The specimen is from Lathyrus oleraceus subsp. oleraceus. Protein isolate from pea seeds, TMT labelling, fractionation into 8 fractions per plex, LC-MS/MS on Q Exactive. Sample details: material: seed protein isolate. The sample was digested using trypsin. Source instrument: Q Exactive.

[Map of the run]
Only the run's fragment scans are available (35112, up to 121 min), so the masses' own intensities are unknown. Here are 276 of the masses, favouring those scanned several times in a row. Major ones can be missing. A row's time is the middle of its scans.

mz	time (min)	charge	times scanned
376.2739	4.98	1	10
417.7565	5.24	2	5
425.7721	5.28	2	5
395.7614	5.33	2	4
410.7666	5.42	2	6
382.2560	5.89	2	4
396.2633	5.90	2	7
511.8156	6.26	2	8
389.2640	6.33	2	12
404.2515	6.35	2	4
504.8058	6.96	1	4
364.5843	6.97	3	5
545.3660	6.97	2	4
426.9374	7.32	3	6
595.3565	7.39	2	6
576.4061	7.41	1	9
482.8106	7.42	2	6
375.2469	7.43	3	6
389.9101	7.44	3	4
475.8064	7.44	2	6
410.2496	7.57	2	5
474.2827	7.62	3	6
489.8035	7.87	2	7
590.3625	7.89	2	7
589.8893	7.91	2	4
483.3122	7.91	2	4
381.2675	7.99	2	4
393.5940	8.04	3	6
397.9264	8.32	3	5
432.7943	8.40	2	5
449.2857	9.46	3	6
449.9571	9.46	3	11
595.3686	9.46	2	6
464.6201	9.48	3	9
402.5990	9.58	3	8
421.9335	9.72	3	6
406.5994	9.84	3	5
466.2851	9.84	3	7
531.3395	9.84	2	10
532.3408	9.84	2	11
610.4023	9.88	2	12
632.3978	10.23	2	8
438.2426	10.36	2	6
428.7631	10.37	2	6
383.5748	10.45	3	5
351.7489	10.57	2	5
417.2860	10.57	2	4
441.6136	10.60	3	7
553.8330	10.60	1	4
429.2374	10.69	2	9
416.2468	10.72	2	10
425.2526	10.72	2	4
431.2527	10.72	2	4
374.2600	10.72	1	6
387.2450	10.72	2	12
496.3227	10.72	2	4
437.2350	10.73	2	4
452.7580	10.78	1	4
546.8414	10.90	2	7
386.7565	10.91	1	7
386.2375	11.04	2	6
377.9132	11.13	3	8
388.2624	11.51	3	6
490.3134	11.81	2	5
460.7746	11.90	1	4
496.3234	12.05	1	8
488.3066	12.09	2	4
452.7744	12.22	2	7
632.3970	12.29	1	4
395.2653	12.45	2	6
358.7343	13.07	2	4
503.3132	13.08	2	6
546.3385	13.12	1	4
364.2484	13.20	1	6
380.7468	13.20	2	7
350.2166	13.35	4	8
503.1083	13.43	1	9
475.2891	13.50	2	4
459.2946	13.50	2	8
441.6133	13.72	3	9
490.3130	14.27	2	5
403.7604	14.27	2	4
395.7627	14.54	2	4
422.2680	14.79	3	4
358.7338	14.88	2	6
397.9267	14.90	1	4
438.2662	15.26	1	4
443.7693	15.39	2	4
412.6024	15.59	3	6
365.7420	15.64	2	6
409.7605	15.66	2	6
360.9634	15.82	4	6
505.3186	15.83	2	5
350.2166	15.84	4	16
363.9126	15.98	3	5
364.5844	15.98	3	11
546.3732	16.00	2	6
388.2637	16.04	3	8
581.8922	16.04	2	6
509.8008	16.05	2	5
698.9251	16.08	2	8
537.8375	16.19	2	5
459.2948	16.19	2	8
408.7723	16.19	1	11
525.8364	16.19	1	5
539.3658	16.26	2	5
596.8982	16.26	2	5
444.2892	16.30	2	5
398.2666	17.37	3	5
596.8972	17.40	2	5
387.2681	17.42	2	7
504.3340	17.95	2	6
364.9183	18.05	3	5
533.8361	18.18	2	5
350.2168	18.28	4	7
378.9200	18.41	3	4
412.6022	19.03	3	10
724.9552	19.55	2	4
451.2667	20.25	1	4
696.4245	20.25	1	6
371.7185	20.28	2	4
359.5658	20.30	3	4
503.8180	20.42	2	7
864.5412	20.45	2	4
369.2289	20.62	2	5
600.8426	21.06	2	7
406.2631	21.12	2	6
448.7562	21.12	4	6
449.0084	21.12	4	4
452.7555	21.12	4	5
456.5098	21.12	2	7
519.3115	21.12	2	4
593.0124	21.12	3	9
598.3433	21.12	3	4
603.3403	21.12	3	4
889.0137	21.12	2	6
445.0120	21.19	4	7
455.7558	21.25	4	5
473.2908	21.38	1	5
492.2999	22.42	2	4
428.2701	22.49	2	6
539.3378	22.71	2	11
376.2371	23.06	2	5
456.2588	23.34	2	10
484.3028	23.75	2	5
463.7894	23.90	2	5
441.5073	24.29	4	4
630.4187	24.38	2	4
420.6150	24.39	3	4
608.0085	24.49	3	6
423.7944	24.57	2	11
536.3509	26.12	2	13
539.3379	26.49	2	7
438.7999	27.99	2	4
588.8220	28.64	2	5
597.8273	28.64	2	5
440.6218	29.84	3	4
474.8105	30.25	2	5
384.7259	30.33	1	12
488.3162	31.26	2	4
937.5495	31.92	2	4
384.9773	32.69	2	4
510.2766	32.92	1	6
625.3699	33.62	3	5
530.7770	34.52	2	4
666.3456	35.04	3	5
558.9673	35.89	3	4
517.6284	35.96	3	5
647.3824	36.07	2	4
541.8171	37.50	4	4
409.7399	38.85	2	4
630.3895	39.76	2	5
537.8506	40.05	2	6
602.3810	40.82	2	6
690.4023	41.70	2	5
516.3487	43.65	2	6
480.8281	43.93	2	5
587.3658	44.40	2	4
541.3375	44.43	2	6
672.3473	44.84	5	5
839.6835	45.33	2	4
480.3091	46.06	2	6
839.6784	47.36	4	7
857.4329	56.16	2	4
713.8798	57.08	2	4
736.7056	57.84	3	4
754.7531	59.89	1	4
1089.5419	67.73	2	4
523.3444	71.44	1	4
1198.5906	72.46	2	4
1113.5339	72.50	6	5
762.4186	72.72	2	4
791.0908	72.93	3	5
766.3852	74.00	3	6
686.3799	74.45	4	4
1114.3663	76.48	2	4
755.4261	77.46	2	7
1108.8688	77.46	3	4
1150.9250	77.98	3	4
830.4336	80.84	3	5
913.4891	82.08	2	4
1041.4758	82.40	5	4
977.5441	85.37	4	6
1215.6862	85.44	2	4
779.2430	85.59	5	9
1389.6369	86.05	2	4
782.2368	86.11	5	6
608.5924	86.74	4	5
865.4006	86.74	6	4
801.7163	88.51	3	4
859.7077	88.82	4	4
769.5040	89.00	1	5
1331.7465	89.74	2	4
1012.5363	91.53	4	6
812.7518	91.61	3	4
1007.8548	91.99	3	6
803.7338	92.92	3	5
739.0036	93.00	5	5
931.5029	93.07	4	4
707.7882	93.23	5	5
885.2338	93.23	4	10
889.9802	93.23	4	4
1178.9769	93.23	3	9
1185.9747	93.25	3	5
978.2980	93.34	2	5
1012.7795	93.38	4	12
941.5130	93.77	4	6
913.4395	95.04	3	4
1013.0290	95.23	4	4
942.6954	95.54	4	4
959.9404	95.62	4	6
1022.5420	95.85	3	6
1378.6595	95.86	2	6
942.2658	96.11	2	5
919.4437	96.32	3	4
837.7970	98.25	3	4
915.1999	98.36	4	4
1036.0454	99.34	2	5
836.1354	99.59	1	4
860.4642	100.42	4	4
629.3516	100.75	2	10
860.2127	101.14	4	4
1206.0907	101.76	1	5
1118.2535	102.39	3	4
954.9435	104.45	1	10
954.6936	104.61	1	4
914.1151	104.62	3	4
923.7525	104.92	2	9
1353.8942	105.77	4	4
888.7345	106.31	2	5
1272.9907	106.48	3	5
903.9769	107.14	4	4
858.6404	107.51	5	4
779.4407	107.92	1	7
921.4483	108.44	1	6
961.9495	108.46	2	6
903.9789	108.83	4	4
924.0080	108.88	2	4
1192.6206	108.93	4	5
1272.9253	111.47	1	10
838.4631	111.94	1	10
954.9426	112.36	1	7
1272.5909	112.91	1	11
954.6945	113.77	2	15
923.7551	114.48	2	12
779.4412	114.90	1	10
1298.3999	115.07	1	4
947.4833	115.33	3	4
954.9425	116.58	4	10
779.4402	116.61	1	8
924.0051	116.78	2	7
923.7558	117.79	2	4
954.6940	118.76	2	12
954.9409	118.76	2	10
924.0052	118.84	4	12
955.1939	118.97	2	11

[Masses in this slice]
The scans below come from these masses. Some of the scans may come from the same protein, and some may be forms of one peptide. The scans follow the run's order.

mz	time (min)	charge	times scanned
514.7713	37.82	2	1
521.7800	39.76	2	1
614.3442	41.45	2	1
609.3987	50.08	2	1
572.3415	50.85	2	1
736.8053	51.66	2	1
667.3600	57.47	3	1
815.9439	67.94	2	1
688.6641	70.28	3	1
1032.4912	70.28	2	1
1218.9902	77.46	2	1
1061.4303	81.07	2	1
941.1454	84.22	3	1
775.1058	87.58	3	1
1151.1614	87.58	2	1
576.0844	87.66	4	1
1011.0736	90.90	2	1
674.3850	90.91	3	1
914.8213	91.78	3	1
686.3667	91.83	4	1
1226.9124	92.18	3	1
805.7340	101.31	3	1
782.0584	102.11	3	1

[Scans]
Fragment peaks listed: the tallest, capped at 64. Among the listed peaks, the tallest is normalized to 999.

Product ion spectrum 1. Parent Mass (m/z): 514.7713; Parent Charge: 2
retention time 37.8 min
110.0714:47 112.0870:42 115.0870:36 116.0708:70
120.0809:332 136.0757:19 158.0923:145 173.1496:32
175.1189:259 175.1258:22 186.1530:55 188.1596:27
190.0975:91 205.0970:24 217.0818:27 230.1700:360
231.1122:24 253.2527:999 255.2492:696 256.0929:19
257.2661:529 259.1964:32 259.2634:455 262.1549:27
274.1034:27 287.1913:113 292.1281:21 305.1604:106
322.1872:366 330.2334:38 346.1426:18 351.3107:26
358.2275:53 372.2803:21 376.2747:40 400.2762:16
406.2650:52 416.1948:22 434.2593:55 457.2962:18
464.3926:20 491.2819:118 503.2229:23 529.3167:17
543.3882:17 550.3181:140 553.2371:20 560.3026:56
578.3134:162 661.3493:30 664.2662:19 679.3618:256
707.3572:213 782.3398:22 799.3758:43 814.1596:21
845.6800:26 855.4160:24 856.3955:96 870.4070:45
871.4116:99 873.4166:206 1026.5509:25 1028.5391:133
Identified fragments: y1 +R (175.1189), y2 +F (322.1872), b1 +(tmt)-G (287.1913), b2 +F (434.2593), b3 +G (491.2819), b4 +S (578.3134), b5 +E (707.3572), y1-NH3 (158.0923), y2-NH3 (305.1604), b4-H2O (560.3026), a1 (259.1964), a2 (406.2650), a4 (550.3181), a5 (679.3618), prec (1028.5391), int. GSE-H2O (256.0929), int. GSE (274.1034), int. FGS (292.1281), imm(R-NH3) (112.0870), imm(F) (120.0809), tag ion (230.1700)
Peptide: (tmt)-GFGSEFR
Reliability: confident, 98%
Alternatives: -
Protein: Cell division control protein 48 E (KIW84_061976, A0A9D5A326)

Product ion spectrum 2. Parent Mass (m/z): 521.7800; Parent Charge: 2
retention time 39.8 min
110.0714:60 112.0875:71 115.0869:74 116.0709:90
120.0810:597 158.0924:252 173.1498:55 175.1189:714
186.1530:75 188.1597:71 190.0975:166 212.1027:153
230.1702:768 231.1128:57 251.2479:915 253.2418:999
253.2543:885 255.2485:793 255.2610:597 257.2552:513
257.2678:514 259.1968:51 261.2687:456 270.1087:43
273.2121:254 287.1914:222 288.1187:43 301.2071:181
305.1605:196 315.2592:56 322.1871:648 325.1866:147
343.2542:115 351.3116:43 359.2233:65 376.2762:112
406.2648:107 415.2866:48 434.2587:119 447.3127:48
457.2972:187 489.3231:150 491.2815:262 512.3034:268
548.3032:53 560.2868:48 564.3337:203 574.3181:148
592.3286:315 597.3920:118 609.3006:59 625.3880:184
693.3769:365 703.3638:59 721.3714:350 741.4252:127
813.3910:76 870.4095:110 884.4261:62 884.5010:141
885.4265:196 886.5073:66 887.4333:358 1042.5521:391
Identified fragments: y1 +R (175.1189), y2 +F (322.1871), y5 +GTE (609.3006), b1 +(tmt)-G (287.1914), b2 +F (434.2587), b3 +G (491.2815), b4 +T (592.3286), b5 +E (721.3714), y1-NH3 (158.0924), y2-NH3 (305.1605), b4-H2O (574.3181), b5-H2O (703.3638), a1 (259.1968), a2 (406.2648), a4 (564.3337), a5 (693.3769), prec (1042.5521), int. GTE-H2O (270.1087), int. GTE (288.1187), imm(R-NH3) (112.0875), imm(F) (120.0810), tag ion (230.1702)
Peptide: (tmt)-GFGTEFR
Reliability: confident, 99%
Alternatives: -
Protein: a variant or close relative of Cell division control protein 48 E (KIW84_061976, A0A9D5A326)

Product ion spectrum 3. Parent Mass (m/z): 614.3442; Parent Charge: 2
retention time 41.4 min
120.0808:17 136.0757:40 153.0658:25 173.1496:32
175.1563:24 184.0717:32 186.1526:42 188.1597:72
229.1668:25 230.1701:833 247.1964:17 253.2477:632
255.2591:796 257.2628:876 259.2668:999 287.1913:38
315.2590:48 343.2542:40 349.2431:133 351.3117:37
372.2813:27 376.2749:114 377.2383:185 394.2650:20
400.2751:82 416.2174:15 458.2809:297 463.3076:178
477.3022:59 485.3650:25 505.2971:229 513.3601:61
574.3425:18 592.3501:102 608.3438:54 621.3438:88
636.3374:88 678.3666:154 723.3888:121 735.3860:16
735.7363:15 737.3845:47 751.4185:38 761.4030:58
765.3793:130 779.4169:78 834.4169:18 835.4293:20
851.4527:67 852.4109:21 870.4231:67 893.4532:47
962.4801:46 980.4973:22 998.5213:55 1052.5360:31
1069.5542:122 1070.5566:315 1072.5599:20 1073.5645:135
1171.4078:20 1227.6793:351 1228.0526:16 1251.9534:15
Identified fragments: -
Peptide: unknown

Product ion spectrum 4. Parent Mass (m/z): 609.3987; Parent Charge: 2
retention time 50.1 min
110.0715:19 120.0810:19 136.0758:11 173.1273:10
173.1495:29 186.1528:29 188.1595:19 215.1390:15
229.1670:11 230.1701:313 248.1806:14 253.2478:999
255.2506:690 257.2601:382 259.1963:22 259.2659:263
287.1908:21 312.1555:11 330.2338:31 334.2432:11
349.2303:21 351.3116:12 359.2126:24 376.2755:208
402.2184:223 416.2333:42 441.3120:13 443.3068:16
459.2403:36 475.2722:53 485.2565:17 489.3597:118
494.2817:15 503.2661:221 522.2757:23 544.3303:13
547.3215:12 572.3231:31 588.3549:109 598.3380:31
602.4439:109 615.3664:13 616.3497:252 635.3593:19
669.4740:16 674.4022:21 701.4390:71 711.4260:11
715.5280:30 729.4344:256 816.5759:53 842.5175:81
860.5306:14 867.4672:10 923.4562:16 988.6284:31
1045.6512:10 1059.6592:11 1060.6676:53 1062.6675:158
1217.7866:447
Identified fragments: y1 +K(tmt) (376.2755), y2 +I (489.3597), y3 +L (602.4439), y4 +I (715.5280), y5 +T (816.5759), b1 +(tmt)-G (287.1908), b2 +D (402.2184), b3 +T (503.2661), b4 +I (616.3497), b5 +L (729.4344), b6 +I (842.5175), b3-H2O (485.2565), b4-H2O (598.3380), b5-H2O (711.4260), a1 (259.1963), a3 (475.2722), a4 (588.3549), a5 (701.4390), prec (1217.7866), tag ion (230.1701)
Peptide: (tmt)-GDTILIK(tmt)
Reliability: confident, 99%
Alternatives: -
Protein: Cell division control protein 48 E (KIW84_061976, A0A9D5A326)

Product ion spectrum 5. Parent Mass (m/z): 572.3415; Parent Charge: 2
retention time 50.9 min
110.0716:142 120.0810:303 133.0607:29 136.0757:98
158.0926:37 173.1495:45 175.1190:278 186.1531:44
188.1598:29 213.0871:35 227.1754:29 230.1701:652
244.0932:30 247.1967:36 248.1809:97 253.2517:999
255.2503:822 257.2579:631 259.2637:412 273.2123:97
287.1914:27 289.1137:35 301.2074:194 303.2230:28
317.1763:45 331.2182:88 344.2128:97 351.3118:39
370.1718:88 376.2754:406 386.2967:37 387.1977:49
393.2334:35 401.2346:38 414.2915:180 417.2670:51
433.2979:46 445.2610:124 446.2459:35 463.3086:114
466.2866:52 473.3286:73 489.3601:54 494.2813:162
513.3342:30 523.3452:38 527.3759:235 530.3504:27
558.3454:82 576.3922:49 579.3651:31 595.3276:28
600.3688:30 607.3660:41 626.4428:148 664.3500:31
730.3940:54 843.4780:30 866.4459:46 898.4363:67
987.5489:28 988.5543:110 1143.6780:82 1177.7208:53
Identified fragments: y1 +R (175.1190), y3 +PD (387.1977), y6 +IVM (730.3940), y7 +I (843.4780), b1 +(tmt)-A (301.2074), b2 +I (414.2915), b3 +I (527.3759), b4 +V (626.4428), y1-NH3 (158.0926), y3-NH3 (370.1718), a1 (273.2123), a2 (386.2967), prec (1143.6780), tag ion (230.1701)
Peptide: (tmt)-AIIVMPDR
Reliability: confident, 99%
Alternatives: -
Protein: pyruvate decarboxylase (KIW84_034119, A0A9D4XXQ2)

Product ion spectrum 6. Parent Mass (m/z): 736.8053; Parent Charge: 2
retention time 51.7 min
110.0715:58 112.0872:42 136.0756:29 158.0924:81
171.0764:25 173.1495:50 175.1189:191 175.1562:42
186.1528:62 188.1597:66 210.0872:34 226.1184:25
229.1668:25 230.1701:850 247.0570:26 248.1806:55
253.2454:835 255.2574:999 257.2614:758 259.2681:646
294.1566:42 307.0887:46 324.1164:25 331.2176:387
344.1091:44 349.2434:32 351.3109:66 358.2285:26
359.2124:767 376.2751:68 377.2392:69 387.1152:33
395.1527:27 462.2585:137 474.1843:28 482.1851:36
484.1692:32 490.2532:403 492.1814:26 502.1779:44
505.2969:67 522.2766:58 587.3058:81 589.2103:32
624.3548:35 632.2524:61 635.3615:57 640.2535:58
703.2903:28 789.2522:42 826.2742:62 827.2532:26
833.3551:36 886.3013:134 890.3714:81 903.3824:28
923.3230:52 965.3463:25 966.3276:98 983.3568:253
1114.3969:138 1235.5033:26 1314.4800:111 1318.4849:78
Identified fragments: y1 +R (175.1189), y2 +C[+45.9877] (324.1164), y3 +A (395.1527), y4 +S (482.1851), y6 +GT (640.2535), y7 +C[+45.9877] (789.2522), y8 +P (886.3013), y9 +P (983.3568), y9++ (492.1814), y10 +M (1114.3969), b1 +[+229.1629]-E (359.2124), b2 +M (490.2532), b3 +P (587.3058), b5 +PC[+45.9877] (833.3551), b6 +G (890.3714), y1-NH3 (158.0924), y2-NH3 (307.0887), y9-H2O (965.3463), y9-NH3 (966.3276), a1 (331.2176), a2 (462.2585), int. PPC[+45.9877] (344.1091), int. PPC[+45.9877]GT (502.1779), int. PPC[+45.9877]GTS (589.2103), imm(R-NH3) (112.0872), tag ion (230.1701)
Peptide: [+229.1629]-EMPPC[+45.9877]GTSAC[+45.9877]R
Reliability: probable, 90%
Alternatives: -
Protein: Albumin-1 D (P62929)

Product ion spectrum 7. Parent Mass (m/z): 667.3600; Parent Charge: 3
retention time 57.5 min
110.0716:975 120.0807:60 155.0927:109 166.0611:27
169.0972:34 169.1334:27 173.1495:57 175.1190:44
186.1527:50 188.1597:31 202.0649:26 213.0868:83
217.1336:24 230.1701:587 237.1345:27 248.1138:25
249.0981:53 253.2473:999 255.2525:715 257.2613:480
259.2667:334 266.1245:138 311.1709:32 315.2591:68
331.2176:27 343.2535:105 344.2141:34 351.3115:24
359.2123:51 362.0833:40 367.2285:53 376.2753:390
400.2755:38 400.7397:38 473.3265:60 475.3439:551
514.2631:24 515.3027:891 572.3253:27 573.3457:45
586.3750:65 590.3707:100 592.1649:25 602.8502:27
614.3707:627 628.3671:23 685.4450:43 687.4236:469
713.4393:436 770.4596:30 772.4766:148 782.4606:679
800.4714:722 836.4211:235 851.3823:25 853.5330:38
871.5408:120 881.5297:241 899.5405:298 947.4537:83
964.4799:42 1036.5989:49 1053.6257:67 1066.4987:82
Identified fragments: y1 +K[+229.1629] (376.2753), y2 +V (475.3439), y3 +D (590.3707), y4 +P (687.4236), y4++ (344.2141), y5 +C[+45.9877] (836.4211), y6 +Q (964.4799), b1 +[+229.1629]-L (343.2535), b2 +G (400.2755), b3 +D (515.3027), b4 +V (614.3707), b5 +V (713.4393), b6 +S (800.4714), b7 +V (899.5405), b8 +H (1036.5989), y3-NH3 (573.3457), y6-NH3 (947.4537), b6-H2O (782.4606), b7-H2O (881.5297), a1 (315.2591), a4 (586.3750), a5 (685.4450), a6 (772.4766), a7 (871.5408), int. PD (213.0868), int. VH (237.1345), int. HQ (266.1245), int. C[+45.9877]PD (362.0833), imm(H) (110.0716), tag ion (230.1701)
Peptide: [+229.1629]-LGDVVSVHQC[+45.9877]PDVK[+229.1629]
Reliability: probable, 90%
Alternatives: -
Protein: Cell division control protein 48 E (KIW84_061976, A0A9D5A326)

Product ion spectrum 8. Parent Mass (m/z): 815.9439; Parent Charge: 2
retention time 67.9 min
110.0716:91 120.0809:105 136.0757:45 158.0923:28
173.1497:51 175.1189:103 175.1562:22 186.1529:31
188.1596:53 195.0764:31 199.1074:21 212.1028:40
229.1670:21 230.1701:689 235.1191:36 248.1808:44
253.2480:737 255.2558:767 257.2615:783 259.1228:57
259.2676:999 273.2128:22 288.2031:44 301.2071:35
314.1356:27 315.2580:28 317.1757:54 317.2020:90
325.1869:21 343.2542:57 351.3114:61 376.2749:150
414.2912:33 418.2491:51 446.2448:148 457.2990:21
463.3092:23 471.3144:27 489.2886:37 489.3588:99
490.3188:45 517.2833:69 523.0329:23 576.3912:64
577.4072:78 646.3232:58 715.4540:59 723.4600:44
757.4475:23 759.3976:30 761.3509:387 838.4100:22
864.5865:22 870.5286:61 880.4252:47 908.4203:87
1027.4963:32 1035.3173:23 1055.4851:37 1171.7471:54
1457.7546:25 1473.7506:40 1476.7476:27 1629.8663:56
Identified fragments: y2 +K(tmt)I (489.3588), y3 +S (576.3912), y4 +F (723.4600), y5 +F (870.5286), b1 +(tmt)-S (317.2020), b2 +E (446.2448), b3 +A (517.2833), b4 +E (646.3232), b5 +D (761.3509), b6 +F (908.4203), b7 +F (1055.4851), a2 (418.2491), a3 (489.2886), a6 (880.4252), a7 (1027.4963), imm(F) (120.0809), tag ion (230.1701)
Peptide: (tmt)-SEAEDFFSK(tmt)I
Reliability: confident, 99%
Alternatives: -
Protein: Albumin-1 D (P62929)

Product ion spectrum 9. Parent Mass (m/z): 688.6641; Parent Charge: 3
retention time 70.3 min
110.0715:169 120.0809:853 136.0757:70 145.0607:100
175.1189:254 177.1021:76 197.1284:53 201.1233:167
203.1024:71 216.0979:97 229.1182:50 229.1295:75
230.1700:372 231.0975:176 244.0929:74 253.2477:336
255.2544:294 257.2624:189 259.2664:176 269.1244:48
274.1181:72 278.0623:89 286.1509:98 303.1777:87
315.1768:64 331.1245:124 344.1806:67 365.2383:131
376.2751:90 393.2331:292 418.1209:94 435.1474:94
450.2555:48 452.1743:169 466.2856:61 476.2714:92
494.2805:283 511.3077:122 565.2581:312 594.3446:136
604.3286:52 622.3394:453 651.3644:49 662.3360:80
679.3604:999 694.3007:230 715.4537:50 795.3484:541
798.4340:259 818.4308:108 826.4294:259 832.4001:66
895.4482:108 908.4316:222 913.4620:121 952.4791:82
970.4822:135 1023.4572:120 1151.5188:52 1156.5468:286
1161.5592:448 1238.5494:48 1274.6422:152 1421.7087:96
Identified fragments: y1 +R (175.1189), y2 +Q (303.1777), y3 +C[+45.9877] (452.1743), y4 +I (565.2581), y5 +E (694.3007), y6 +T (795.3484), y7 +I (908.4316), y8 +D (1023.4572), y10 +GA (1151.5188), y11 +S (1238.5494), b1 +[+229.1629]-Y (393.2331), b2 +T (494.2805), b3 +Q (622.3394), b4 +G (679.3604), b5 +F (826.4294), b6 +S (913.4620), b7 +G (970.4822), b9 +AD (1156.5468), y2-NH3 (286.1509), y3-NH3 (435.1474), b2-H2O (476.2714), b3-H2O (604.3286), b4-NH3 (662.3360), b6-H2O (895.4482), b7-H2O (952.4791), a1 (365.2383), a2 (466.2856), a3 (594.3446), a4 (651.3644), a5 (798.4340), int. SG (145.0607), int. DI-CO (201.1233), int. TE-CO (203.1024), int. SGA (216.0979), int. DI (229.1182), int. TE (231.0975), int. GAD (244.0929), int. C[+45.9877]Q (278.0623), int. SGAD (331.1245), int. ITE (344.1806), imm(F) (120.0809), imm(Y) (136.0757), tag ion (230.1700)
Peptide: [+229.1629]-YTQGFSGADITEIC[+45.9877]QR
Reliability: probable, 90%
Alternatives: -
Protein: Cell division control protein 48 E (KIW84_061976, A0A9D5A326)

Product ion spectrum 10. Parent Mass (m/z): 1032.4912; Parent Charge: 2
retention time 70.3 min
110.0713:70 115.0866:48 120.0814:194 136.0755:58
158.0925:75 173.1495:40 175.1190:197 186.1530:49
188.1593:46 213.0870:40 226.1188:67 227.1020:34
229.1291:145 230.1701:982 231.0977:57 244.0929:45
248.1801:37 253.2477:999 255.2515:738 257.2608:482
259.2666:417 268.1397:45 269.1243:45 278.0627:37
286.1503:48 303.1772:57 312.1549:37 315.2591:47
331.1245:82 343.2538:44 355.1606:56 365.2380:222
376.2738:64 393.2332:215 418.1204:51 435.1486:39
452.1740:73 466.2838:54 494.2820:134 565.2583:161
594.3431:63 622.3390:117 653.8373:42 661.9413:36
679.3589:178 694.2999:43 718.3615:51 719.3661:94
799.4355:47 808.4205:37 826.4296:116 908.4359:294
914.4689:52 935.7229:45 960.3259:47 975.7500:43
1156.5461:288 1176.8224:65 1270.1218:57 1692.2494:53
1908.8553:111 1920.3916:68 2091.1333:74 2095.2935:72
The same neutral mass as scan 9, in a different charge state and at about the same time. The peaks in common include that scan's b5, b9, y1, y2, y3, y4, y5 and y7.
Identified fragments: y1 +R (175.1190), y2 +Q (303.1772), y3 +C[+45.9877] (452.1740), y4 +I (565.2583), y5 +E (694.2999), y7 +IT (908.4359), b1 +[+229.1629]-Y (393.2332), b2 +T (494.2820), b3 +Q (622.3390), b4 +G (679.3589), b5 +F (826.4296), b9 (1156.5461), y1-NH3 (158.0925), y2-NH3 (286.1503), y3-NH3 (435.1486), b5-H2O (808.4205), a1 (365.2380), a2 (466.2838), a3 (594.3431), int. GAD (244.0929), int. SGAD (331.1245), imm(F) (120.0814), imm(Y) (136.0755), tag ion (230.1701)
Peptide: [+229.1629]-YTQGFSGADITEIC[+45.9877]QR
Reliability: probable, 90%
Alternatives: -
Protein: Cell division control protein 48 E (KIW84_061976, A0A9D5A326)

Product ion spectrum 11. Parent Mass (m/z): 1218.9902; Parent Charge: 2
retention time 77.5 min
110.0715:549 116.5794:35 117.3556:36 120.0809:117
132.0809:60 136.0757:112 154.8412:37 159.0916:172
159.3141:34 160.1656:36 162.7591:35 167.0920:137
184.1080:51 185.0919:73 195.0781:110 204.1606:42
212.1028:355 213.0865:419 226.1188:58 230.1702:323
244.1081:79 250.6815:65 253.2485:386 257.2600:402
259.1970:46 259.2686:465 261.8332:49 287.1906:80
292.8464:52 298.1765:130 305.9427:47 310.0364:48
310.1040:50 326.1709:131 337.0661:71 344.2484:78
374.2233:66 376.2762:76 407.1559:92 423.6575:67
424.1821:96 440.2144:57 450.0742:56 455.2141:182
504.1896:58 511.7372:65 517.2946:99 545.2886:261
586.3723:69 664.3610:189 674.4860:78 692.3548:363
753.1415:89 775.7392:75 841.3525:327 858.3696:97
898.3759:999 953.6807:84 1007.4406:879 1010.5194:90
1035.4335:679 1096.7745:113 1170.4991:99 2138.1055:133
Identified fragments: b1 +[+229.1629]-G (287.1906), b2 +S (374.2233), b4 +GN (545.2886), b5 +F (692.3548), b6 +C[+45.9877] (841.3525), b7 +G (898.3759), b8 +H (1035.4335), a1 (259.1970), a4 (517.2946), a5 (664.3610), a8 (1007.4406), int. PDI (326.1709), int. PNPD (424.1821), int. NPDI (440.2144), int. PDIE (455.2141), imm(H) (110.0715), imm(F) (120.0809), imm(Y) (136.0757), imm(W) (159.0916), tag ion (230.1702)
Peptide: [+229.1629]-GSGNFC[+45.9877]GHYPNPDIEYGWC[+45.9877]
Reliability: unlikely, 35%
Alternatives: -
Protein: Albumin-1 D (P62929), if the peptide is right

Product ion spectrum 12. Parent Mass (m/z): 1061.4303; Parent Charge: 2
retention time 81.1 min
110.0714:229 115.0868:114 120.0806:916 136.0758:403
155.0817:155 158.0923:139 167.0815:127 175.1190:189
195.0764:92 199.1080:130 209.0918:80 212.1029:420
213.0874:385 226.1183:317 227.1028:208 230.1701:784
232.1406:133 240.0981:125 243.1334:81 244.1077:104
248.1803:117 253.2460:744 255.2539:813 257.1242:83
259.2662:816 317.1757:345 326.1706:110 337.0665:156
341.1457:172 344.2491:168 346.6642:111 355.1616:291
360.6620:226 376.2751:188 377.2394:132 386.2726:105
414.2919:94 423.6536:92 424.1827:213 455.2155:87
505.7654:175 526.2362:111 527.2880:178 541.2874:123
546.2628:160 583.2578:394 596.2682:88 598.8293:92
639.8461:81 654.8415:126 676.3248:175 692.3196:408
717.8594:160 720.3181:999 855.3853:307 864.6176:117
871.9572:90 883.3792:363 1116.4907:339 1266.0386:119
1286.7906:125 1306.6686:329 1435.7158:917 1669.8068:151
Identified fragments: b1 +[+229.1629]-F (377.2394), b2 +C[+45.9877] (526.2362), b3 +G (583.2578), b4 +H (720.3181), b5 +Y (883.3792), b8++ +PNP (596.2682), a4 (692.3196), a5 (855.3853), int. PDI (326.1706), int. PNPD (424.1827), int. PDIE (455.2155), imm(H) (110.0714), imm(F) (120.0806), imm(Y) (136.0758), tag ion (230.1701)
Peptide: [+229.1629]-FC[+45.9877]GHYPNPDIEYGWC[+45.9877]
Reliability: possible, 50%
Alternatives: -
Protein: Albumin-1 D (P62929), if the peptide is right

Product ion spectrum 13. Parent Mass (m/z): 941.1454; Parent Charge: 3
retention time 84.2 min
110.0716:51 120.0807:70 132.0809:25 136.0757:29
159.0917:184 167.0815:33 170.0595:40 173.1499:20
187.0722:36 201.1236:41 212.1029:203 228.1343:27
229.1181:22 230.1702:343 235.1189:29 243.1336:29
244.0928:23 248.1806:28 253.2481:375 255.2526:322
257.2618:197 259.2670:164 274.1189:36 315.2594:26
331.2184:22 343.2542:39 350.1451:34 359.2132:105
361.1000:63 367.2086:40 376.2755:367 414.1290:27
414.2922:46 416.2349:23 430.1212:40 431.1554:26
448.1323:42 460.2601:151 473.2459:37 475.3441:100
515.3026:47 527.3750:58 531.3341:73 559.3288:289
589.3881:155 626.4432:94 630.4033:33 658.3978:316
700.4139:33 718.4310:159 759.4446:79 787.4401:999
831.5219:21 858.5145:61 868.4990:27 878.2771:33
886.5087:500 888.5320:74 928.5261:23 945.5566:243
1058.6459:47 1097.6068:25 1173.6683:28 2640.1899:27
Identified fragments: y1 +K[+229.1629] (376.2755), y2 +V (475.3441), y3 +N (589.3881), y4 +E (718.4310), y5 +L (831.5219), y6 +G (888.5320), y7 +G (945.5566), y8 +I (1058.6459), y9 +D (1173.6683), b1 +[+229.1629]-E (359.2132), b2 +T (460.2601), b3 +V (559.3288), b4 +V (658.3978), b5 +E (787.4401), b6 +V (886.5087), b8 +PN (1097.6068), y4-H2O (700.4139), y7-NH3 (928.5261), b6-H2O (868.4990), a1 (331.2184), a3 (531.3341), a4 (630.4033), a5 (759.4446), a6 (858.5145), int. TV (201.1236), int. PN (212.1029), int. IGG (228.1343), int. VE (229.1181), int. LE (243.1336), int. EN (244.0928), int. SW (274.1189), int. PNC[+45.9877] (361.1000), int. WED (431.1554), int. PNC[+45.9877]S (448.1323), imm(W) (159.0917), tag ion (230.1702)
Peptide: [+229.1629]-ETVVEVPNC[+45.9877]SWEDIGGLENVK[+229.1629]
Reliability: probable, 90%
Alternatives: -
Protein: Cell division control protein 48 E (KIW84_061976, A0A9D5A326)

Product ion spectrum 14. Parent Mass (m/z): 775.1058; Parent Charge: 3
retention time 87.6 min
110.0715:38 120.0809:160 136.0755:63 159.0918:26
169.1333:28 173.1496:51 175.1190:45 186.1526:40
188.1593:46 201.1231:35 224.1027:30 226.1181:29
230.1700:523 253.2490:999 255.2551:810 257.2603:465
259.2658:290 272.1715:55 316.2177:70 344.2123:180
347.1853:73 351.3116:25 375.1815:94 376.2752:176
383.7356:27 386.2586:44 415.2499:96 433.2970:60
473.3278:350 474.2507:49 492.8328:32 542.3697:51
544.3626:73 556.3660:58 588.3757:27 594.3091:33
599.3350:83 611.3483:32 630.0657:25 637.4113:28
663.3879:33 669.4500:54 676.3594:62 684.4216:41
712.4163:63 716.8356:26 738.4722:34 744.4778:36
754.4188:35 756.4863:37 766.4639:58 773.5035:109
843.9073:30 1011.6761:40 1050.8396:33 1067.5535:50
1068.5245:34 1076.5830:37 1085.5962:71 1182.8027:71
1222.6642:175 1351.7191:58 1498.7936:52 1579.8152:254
Identified fragments: y1 +K(tmt) (376.2752), y2 +P (473.3278), y3 +A (544.3626), y5 +SI (744.4778), y10++ (676.3594), y11 +F (1498.7936), b1 +(tmt)-N (344.2123), b2 +A (415.2499), b4 +PS (599.3350), b5 +I (712.4163), b9 (1222.6642), b12 +EID (1579.8152), a1 (316.2177), a5 (684.4216), imm(F) (120.0809), tag ion (230.1700)
Peptide: (tmt)-NAPSIIFIDEIDSIAPK(tmt) plus a sodium ion in place of a proton (+21.982 Da), site not determined
Reliability: probable, 90%
Alternatives: -
Protein: Cell division control protein 48 E (KIW84_061976, A0A9D5A326)

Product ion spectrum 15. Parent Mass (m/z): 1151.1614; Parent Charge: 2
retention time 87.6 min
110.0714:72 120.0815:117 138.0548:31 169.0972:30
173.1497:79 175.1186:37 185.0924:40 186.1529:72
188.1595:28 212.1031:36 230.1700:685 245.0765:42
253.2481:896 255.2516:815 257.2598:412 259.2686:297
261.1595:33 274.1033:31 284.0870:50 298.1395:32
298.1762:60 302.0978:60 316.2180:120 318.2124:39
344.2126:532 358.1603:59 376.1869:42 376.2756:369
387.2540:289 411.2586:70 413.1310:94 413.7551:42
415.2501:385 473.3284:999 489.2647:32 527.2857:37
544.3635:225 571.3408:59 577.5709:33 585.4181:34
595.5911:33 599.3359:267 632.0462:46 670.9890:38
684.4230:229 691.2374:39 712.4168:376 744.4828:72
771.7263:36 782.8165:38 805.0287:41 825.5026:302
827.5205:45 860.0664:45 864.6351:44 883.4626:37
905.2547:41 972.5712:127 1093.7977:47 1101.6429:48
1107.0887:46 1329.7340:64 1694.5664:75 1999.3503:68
Relative to scan 14, the neutral mass is about 21.99 Da lighter. Shared peaks include scan 14's b1, b2, b4, b5, y1, y2, y3 and y5.
Identified fragments: y1 +K(tmt) (376.2756), y2 +P (473.3284), y3 +A (544.3635), y5 +SI (744.4828), y8 +EID (1101.6429), b1 +(tmt)-N (344.2126), b2 +A (415.2501), b4 +PS (599.3359), b5 +I (712.4168), b6 +I (825.5026), b7 +F (972.5712), b10 +IDE (1329.7340), a1 (316.2180), a2 (387.2540), a4 (571.3408), a5 (684.4230), int. AP (169.0972), int. PS (185.0924), int. DE (245.0765), int. IF (261.1595), int. PSI (298.1762), int. IDE (358.1603), int. FID (376.1869), int. PSII (411.2586), imm(F) (120.0815), tag ion (230.1700)
Peptide: (tmt)-NAPSIIFIDEIDSIAPK(tmt)
Reliability: confident, 99%
Alternatives: -
Protein: Cell division control protein 48 E (KIW84_061976, A0A9D5A326)

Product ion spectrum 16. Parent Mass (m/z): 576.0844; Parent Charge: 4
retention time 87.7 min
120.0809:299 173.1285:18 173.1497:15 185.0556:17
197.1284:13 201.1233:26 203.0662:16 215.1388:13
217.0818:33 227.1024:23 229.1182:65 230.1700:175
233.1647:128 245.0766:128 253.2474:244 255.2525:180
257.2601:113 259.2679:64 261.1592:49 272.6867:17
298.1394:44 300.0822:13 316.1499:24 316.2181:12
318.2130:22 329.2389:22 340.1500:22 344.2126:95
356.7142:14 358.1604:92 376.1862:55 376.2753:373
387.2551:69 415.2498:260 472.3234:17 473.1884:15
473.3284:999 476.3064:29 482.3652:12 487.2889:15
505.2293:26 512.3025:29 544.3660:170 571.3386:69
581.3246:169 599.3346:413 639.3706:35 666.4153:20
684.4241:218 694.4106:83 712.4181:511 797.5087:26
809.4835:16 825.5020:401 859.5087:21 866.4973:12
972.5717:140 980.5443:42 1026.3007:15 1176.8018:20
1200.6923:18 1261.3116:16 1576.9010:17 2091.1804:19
Same neutral mass as scan 15, in a different charge state and at about the same time. Recurring here: scan 15's b2, b4, b5, b6, b7, y1, y2 and y3.
Identified fragments: y1 +K(tmt) (376.2753), y2 +P (473.3284), y3 +A (544.3660), y3++ (272.6867), y6 +DSI (859.5087), b1 +(tmt)-N (344.2126), b2 +A (415.2498), b3 +P (512.3025), b4 +S (599.3346), b5 +I (712.4181), b6 +I (825.5020), b7 +F (972.5717), b9 +ID (1200.6923), b4-H2O (581.3246), b5-H2O (694.4106), a1 (316.2181), a2 (387.2551), a4 (571.3386), a5 (684.4241), a6 (797.5087), int. SI-CO (173.1285), int. DS-H2O (185.0556), int. SI (201.1233), int. DS (203.0662), int. DE-CO (217.0818), int. ID (229.1182), int. IF-CO (233.1647), int. DE (245.0766), int. IF (261.1592), int. IDS-H2O (298.1394), int. IDS (316.1499), int. IDE-H2O (340.1500), int. IDE (358.1604), int. FID (376.1862), int. DEID (473.1884), int. FIDE (505.2293), imm(F) (120.0809), tag ion (230.1700)
Peptide: (tmt)-NAPSIIFIDEIDSIAPK(tmt)
Reliability: confident, 99%
Alternatives: -
Protein: Cell division control protein 48 E (KIW84_061976, A0A9D5A326)

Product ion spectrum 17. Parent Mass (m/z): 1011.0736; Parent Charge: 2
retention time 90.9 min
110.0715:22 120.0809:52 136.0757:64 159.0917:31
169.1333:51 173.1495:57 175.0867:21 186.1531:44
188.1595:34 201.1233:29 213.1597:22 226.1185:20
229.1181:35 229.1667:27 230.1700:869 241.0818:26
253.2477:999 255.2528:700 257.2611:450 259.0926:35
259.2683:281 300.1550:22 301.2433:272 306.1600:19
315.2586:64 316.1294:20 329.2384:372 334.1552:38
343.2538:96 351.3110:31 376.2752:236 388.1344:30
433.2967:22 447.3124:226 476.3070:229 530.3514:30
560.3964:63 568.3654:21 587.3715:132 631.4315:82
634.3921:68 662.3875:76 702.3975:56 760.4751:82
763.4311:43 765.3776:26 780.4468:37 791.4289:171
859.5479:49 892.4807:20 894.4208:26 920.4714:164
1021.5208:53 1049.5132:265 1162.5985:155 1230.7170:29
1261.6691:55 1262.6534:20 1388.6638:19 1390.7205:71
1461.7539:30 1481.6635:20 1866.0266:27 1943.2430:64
Identified fragments: y1 +K(tmt) (376.2752), y2 +A (447.3124), y3 +I (560.3964), y4 +A (631.4315), y5 +E (760.4751), y6 +V (859.5479), y9 +EEL (1230.7170), b1 +(tmt)-V (329.2384), b2 +F (476.3070), b3 +W (662.3875), b4 +E (791.4289), b5 +E (920.4714), b6 +E (1049.5132), b7 +L (1162.5985), b8 +V (1261.6691), b9 +E (1390.7205), b10 +A (1461.7539), a1 (301.2433), a3 (634.3921), a4 (763.4311), a5 (892.4807), a6 (1021.5208), int. VEA (300.1550), int. EEE (388.1344), imm(F) (120.0809), imm(W) (159.0917), tag ion (230.1700)
Peptide: (tmt)-VFWEEELVEAIAK(tmt)
Reliability: confident, 99%
Alternatives: -
Protein: pyruvate decarboxylase (KIW84_034119, A0A9D4XXQ2)

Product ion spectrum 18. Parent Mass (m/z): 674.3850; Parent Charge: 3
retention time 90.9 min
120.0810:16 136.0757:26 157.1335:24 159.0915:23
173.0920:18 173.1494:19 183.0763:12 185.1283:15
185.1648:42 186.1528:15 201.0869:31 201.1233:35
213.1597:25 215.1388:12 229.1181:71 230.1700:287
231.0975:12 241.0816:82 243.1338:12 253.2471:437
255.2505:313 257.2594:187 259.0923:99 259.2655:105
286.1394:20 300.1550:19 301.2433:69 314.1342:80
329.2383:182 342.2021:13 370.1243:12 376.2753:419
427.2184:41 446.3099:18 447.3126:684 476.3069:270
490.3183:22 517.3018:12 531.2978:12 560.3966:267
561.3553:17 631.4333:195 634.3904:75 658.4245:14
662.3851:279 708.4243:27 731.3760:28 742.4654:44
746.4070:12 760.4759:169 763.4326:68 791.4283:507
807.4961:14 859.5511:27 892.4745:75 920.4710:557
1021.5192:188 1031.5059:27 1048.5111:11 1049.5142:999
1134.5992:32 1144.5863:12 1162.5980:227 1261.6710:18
The same neutral mass as scan 17, in a different charge state and at about the same time. Recurring here: scan 17's b7, b8, y1, y2, y3, y4, y5 and y6.
Identified fragments: y1 +K(tmt) (376.2753), y2 +A (447.3126), y3 +I (560.3966), y4 +A (631.4333), y5 +E (760.4759), y6 +V (859.5511), b1 +(tmt)-V (329.2383), b2 +F (476.3069), b3 +W (662.3851), b4 +E (791.4283), b5 +E (920.4710), b6 +E (1049.5142), b7 +L (1162.5980), b8 +V (1261.6710), y5-H2O (742.4654), b6-H2O (1031.5059), b7-H2O (1144.5863), a1 (301.2433), a3 (634.3904), a4 (763.4326), a5 (892.4745), a6 (1021.5192), a7 (1134.5992), int. AI-CO (157.1335), int. EA-CO (173.0920), int. EA-H2O (183.0763), int. AI (185.1283), int. LV-CO (185.1648), int. EA (201.0869), int. VE-CO (201.1233), int. LV (213.1597), int. EL-CO (215.1388), int. VE (229.1181), int. EE-CO (231.0975), int. EE-H2O (241.0816), int. EL (243.1338), int. EE (259.0923), int. VEA (300.1550), int. ELV (342.2021), imm(F) (120.0810), imm(W) (159.0915), tag ion (230.1700)
Peptide: (tmt)-VFWEEELVEAIAK(tmt)
Reliability: confident, 99%
Alternatives: -
Protein: pyruvate decarboxylase (KIW84_034119, A0A9D4XXQ2)

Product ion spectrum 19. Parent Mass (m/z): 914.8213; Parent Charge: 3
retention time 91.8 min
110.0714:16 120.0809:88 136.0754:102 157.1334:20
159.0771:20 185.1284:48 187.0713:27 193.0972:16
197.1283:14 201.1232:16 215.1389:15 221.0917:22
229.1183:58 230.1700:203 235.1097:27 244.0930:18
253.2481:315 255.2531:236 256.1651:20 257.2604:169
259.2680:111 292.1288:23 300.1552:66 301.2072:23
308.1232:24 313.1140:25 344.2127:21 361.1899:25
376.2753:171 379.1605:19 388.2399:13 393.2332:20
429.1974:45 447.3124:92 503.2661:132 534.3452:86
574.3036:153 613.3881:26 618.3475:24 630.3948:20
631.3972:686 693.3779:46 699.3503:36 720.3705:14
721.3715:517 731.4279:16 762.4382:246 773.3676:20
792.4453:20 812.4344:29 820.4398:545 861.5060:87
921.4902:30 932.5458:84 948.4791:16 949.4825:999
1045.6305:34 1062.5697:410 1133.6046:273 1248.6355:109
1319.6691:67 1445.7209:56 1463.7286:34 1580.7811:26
Identified fragments: y1 +K(tmt) (376.2753), y2 +A (447.3124), y3 +S (534.3452), y4 +P (631.3972), y5 +M (762.4382), y6 +V (861.5060), y7 +A (932.5458), y8 +L (1045.6305), b1 +(tmt)-A (301.2072), b2 +S (388.2399), b3 +D (503.2661), b4 +A (574.3036), b5 +F (721.3715), b6 +V (820.4398), b7 +E (949.4825), b8 +L (1062.5697), b9 +A (1133.6046), b10 +D (1248.6355), b11 +A (1319.6691), b13 +SG (1463.7286), y4-H2O (613.3881), b13-H2O (1445.7209), a5 (693.3779), a6 (792.4453), a7 (921.4902), int. LA-CO (157.1334), int. AS (159.0771), int. LA (185.1284), int. DA (187.0713), int. GY-CO (193.0972), int. VE-CO (201.1232), int. GY (221.0917), int. VE (229.1183), int. YA (235.1097), int. ALA (256.1651), int. GYA (292.1288), int. LAD (300.1552), int. SGY (308.1232), int. ASGY (379.1605), int. ELAD (429.1974), imm(F) (120.0809), imm(Y) (136.0754), tag ion (230.1700)
Peptide: (tmt)-ASDAFVELADASGYALAVMPSAK(tmt)
Reliability: confident, 99%
Alternatives: -
Protein: pyruvate decarboxylase (KIW84_034119, A0A9D4XXQ2)

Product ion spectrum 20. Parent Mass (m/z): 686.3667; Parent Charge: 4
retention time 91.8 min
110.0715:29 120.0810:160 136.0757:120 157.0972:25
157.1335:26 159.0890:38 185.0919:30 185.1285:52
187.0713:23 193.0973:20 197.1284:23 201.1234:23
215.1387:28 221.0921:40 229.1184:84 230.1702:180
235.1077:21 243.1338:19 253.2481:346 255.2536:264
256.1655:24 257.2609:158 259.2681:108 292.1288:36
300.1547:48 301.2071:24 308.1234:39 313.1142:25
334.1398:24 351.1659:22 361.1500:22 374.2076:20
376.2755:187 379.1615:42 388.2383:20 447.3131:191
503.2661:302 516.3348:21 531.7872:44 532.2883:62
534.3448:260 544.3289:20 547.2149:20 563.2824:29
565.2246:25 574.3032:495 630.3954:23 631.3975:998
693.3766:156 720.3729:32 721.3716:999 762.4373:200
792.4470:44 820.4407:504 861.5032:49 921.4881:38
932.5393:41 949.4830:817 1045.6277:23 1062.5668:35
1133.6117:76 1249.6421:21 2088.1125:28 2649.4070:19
The same neutral mass as scan 19, at another charge and at about the same time. Shared peaks include scan 19's y1, y2, y3, y4, y5, y6, y7 and y8.
Identified fragments: y1 +K(tmt) (376.2755), y2 +A (447.3131), y3 +S (534.3448), y4 +P (631.3975), y5 +M (762.4373), y6 +V (861.5032), y7 +A (932.5393), y8 +L (1045.6277), b1 +(tmt)-A (301.2071), b2 +S (388.2383), b3 +D (503.2661), b4 +A (574.3032), b5 +F (721.3716), b6 +V (820.4407), b7 +E (949.4830), b8 +L (1062.5668), b9 +A (1133.6117), y3-H2O (516.3348), a5 (693.3766), a6 (792.4470), a7 (921.4881), int. PS-CO (157.0972), int. LA-CO (157.1335), int. PS (185.0919), int. LA (185.1285), int. DA (187.0713), int. GY-CO (193.0973), int. VE-CO (201.1234), int. EL-CO (215.1387), int. GY (221.0921), int. VE (229.1184), int. YA (235.1077), int. EL (243.1338), int. ALA (256.1655), int. GYA (292.1288), int. LAD (300.1547), int. SGY (308.1234), int. DAF (334.1398), int. ASGY (379.1615), imm(F) (120.0810), imm(Y) (136.0757), tag ion (230.1702)
Peptide: (tmt)-ASDAFVELADASGYALAVMPSAK(tmt)
Reliability: confident, 99%
Alternatives: -
Protein: pyruvate decarboxylase (KIW84_034119, A0A9D4XXQ2)

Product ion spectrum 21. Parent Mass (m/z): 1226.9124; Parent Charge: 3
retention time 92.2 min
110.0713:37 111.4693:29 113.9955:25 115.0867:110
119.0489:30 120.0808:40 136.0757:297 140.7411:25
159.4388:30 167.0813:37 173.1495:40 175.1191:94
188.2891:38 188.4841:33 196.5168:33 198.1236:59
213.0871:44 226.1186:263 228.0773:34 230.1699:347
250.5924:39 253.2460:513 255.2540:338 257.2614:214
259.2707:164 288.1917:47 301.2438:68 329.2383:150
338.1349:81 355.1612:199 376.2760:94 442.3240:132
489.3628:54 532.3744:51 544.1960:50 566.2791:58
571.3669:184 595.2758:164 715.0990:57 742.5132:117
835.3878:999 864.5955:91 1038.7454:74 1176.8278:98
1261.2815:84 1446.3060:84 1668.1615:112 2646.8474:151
Identified fragments: y1 +R (175.1191), y2 +K[+229.1629] (532.3744), y4 +PI (742.5132), b1 +[+229.1629]-V (329.2383), b2 +I (442.3240), b3 +E (571.3669), b5 +C[+45.9877]D (835.3878), a1 (301.2438), int. PQE (355.1612), imm(F) (120.0808), imm(Y) (136.0757), tag ion (230.1699)
Peptide: [+229.1629]-VIEC[+45.9877]DPQEYC[+45.9877]VVAPDTEIFC[+45.9877]EGEPIK[+229.1629]R
Reliability: probable, 90%
Alternatives: -
Protein: Cell division control protein 48 E (KIW84_061976, A0A9D5A326)

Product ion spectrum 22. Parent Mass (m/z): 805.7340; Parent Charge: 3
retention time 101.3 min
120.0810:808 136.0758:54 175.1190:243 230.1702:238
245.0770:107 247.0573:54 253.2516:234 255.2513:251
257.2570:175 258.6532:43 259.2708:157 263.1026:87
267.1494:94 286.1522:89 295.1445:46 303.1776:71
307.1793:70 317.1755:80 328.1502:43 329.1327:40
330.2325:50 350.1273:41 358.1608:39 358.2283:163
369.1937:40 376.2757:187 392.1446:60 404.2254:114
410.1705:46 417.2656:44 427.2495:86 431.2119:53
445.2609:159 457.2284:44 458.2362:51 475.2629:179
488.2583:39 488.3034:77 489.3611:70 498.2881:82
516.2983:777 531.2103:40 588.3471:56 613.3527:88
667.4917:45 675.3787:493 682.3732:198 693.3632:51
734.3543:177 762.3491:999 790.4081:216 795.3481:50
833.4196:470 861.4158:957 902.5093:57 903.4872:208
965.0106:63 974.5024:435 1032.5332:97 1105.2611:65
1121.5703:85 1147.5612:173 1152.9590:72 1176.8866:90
Identified fragments: y1 +R (175.1190), y2 +Q (303.1776), y3 +T (404.2254), y4 +A (475.2629), y5 +I (588.3471), y6 +S (675.3787), y7 +D (790.4081), y8 +L (903.4872), y9 +E (1032.5332), y10 +D (1147.5612), b1 +[+229.1629]-Q (358.2283), b2 +S (445.2609), b3 +A (516.2983), b4 +P (613.3527), b5 +C[+45.9877] (762.3491), b6 +V (861.4158), b7 +L (974.5024), b8 +F (1121.5703), y2-NH3 (286.1522), y4-NH3 (458.2362), b2-H2O (427.2495), b3-H2O (498.2881), a1 (330.2325), a2 (417.2656), a3 (488.3034), a5 (734.3543), a6 (833.4196), int. DE (245.0770), int. PC[+45.9877] (247.0573), int. FD (263.1026), int. FF-CO (267.1494), int. FF (295.1445), int. DEL (358.1608), int. FDE (392.1446), int. FFD (410.1705), imm(F) (120.0810), tag ion (230.1702)
Peptide: [+229.1629]-QSAPC[+45.9877]VLFFDELDSIATQR
Reliability: probable, 90%
Alternatives: -
Protein: a variant or close relative of Cell division control protein 48 E (KIW84_061976, A0A9D5A326)

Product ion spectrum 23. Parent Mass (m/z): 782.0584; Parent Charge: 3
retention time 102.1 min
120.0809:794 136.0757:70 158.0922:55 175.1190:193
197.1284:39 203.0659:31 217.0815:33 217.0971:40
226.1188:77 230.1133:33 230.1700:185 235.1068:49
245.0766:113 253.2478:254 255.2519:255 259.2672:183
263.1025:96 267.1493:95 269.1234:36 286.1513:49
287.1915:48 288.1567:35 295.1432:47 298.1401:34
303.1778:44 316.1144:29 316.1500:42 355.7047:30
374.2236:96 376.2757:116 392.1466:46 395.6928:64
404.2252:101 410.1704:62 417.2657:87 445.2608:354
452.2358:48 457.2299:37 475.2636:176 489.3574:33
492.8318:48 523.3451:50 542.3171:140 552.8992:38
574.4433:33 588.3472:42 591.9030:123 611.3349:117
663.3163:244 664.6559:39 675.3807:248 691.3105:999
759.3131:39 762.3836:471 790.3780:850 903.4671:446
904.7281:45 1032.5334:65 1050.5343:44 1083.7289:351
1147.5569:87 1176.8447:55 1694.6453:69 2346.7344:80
Identified fragments: y1 +R (175.1190), y2 +Q (303.1778), y3 +T (404.2252), y4 +A (475.2636), y5 +I (588.3472), y6 +S (675.3807), y9 +ELD (1032.5334), y10 +D (1147.5569), b1 +[+229.1629]-G (287.1915), b2 +S (374.2236), b3 +A (445.2608), b4 +P (542.3171), b5 +C[+45.9877] (691.3105), b6 +V (790.3780), b7 +L (903.4671), b8 +F (1050.5343), y1-NH3 (158.0922), y2-NH3 (286.1513), a3 (417.2657), a5 (663.3163), a6 (762.3836), int. DS (203.0659), int. DE-CO (217.0815), int. TQ (230.1133), int. FD-CO (235.1068), int. DE (245.0766), int. FD (263.1025), int. FF-CO (267.1493), int. FF (295.1432), int. LDS-H2O (298.1401), int. LDS (316.1500), int. FDE (392.1466), int. FFD (410.1704), imm(F) (120.0809), tag ion (230.1700)
Peptide: [+229.1629]-GSAPC[+45.9877]VLFFDELDSIATQR
Reliability: probable, 90%
Alternatives: -
Protein: Cell division control protein 48 E (KIW84_061976, A0A9D5A326)

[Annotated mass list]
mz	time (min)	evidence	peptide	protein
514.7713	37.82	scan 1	(tmt)-GFGSEFR	Cell division control protein 48 E (A0A9D5A326)
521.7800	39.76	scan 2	(tmt)-GFGTEFR	a variant or close relative of Cell division control protein 48 E (A0A9D5A326)
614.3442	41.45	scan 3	unknown	-
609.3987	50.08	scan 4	(tmt)-GDTILIK(tmt)	Cell division control protein 48 E (A0A9D5A326)
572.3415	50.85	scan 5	(tmt)-AIIVMPDR	pyruvate decarboxylase (A0A9D4XXQ2)
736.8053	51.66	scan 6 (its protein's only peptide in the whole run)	[+229.1629]-EMPPC[+45.9877]GTSAC[+45.9877]R	Albumin-1 D (P62929) (rests on one peptide)
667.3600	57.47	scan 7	[+229.1629]-LGDVVSVHQC[+45.9877]PDVK[+229.1629]	Cell division control protein 48 E (A0A9D5A326)
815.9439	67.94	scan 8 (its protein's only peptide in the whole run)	(tmt)-SEAEDFFSK(tmt)I	Albumin-1 D (P62929) (rests on one peptide)
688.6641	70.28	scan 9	[+229.1629]-YTQGFSGADITEIC[+45.9877]QR	Cell division control protein 48 E (A0A9D5A326)
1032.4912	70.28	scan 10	[+229.1629]-YTQGFSGADITEIC[+45.9877]QR	Cell division control protein 48 E (A0A9D5A326)
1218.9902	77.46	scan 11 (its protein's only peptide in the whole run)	[+229.1629]-GSGNFC[+45.9877]GHYPNPDIEYGWC[+45.9877] (only a guess)	Albumin-1 D (P62929), if the peptide is right (rests on one peptide)
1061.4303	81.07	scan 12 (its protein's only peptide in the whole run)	[+229.1629]-FC[+45.9877]GHYPNPDIEYGWC[+45.9877] (uncertain)	Albumin-1 D (P62929), if the peptide is right (rests on one peptide)
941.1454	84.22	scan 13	[+229.1629]-ETVVEVPNC[+45.9877]SWEDIGGLENVK[+229.1629]	Cell division control protein 48 E (A0A9D5A326)
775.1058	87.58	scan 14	(tmt)-NAPSIIFIDEIDSIAPK(tmt) plus a sodium ion in place of a proton (+21.982 Da), site not determined	Cell division control protein 48 E (A0A9D5A326)
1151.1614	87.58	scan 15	(tmt)-NAPSIIFIDEIDSIAPK(tmt)	Cell division control protein 48 E (A0A9D5A326)
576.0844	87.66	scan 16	(tmt)-NAPSIIFIDEIDSIAPK(tmt)	Cell division control protein 48 E (A0A9D5A326)
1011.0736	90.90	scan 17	(tmt)-VFWEEELVEAIAK(tmt)	pyruvate decarboxylase (A0A9D4XXQ2)
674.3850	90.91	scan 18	(tmt)-VFWEEELVEAIAK(tmt)	pyruvate decarboxylase (A0A9D4XXQ2)
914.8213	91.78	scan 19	(tmt)-ASDAFVELADASGYALAVMPSAK(tmt)	pyruvate decarboxylase (A0A9D4XXQ2)
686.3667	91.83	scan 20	(tmt)-ASDAFVELADASGYALAVMPSAK(tmt)	pyruvate decarboxylase (A0A9D4XXQ2)
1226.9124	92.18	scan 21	[+229.1629]-VIEC[+45.9877]DPQEYC[+45.9877]VVAPDTEIFC[+45.9877]EGEPIK[+229.1629]R	Cell division control protein 48 E (A0A9D5A326)
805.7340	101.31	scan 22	[+229.1629]-QSAPC[+45.9877]VLFFDELDSIATQR	a variant or close relative of Cell division control protein 48 E (A0A9D5A326)
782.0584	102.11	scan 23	[+229.1629]-GSAPC[+45.9877]VLFFDELDSIATQR	Cell division control protein 48 E (A0A9D5A326)

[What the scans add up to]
- Scans 1, 2, 4, 7, 9, 10, 13, 14, 15, 16, 21, 22 and 23: 10 peptides of Cell division control protein 48 E (KIW84_061976, A0A9D5A326) or of its close relatives.
- Scans 5, 17, 18, 19 and 20: 3 peptides of pyruvate decarboxylase (KIW84_034119, A0A9D4XXQ2). These scans cover residues 268-290, 347-354 and 551-563 of its 606 residues.
- Scans 6 and 8: 2 peptides of Albumin-1 D (P62929). These scans cover residues 37-47 and 109-118 of its 130 residues. Scans 11 and 12 may belong here too.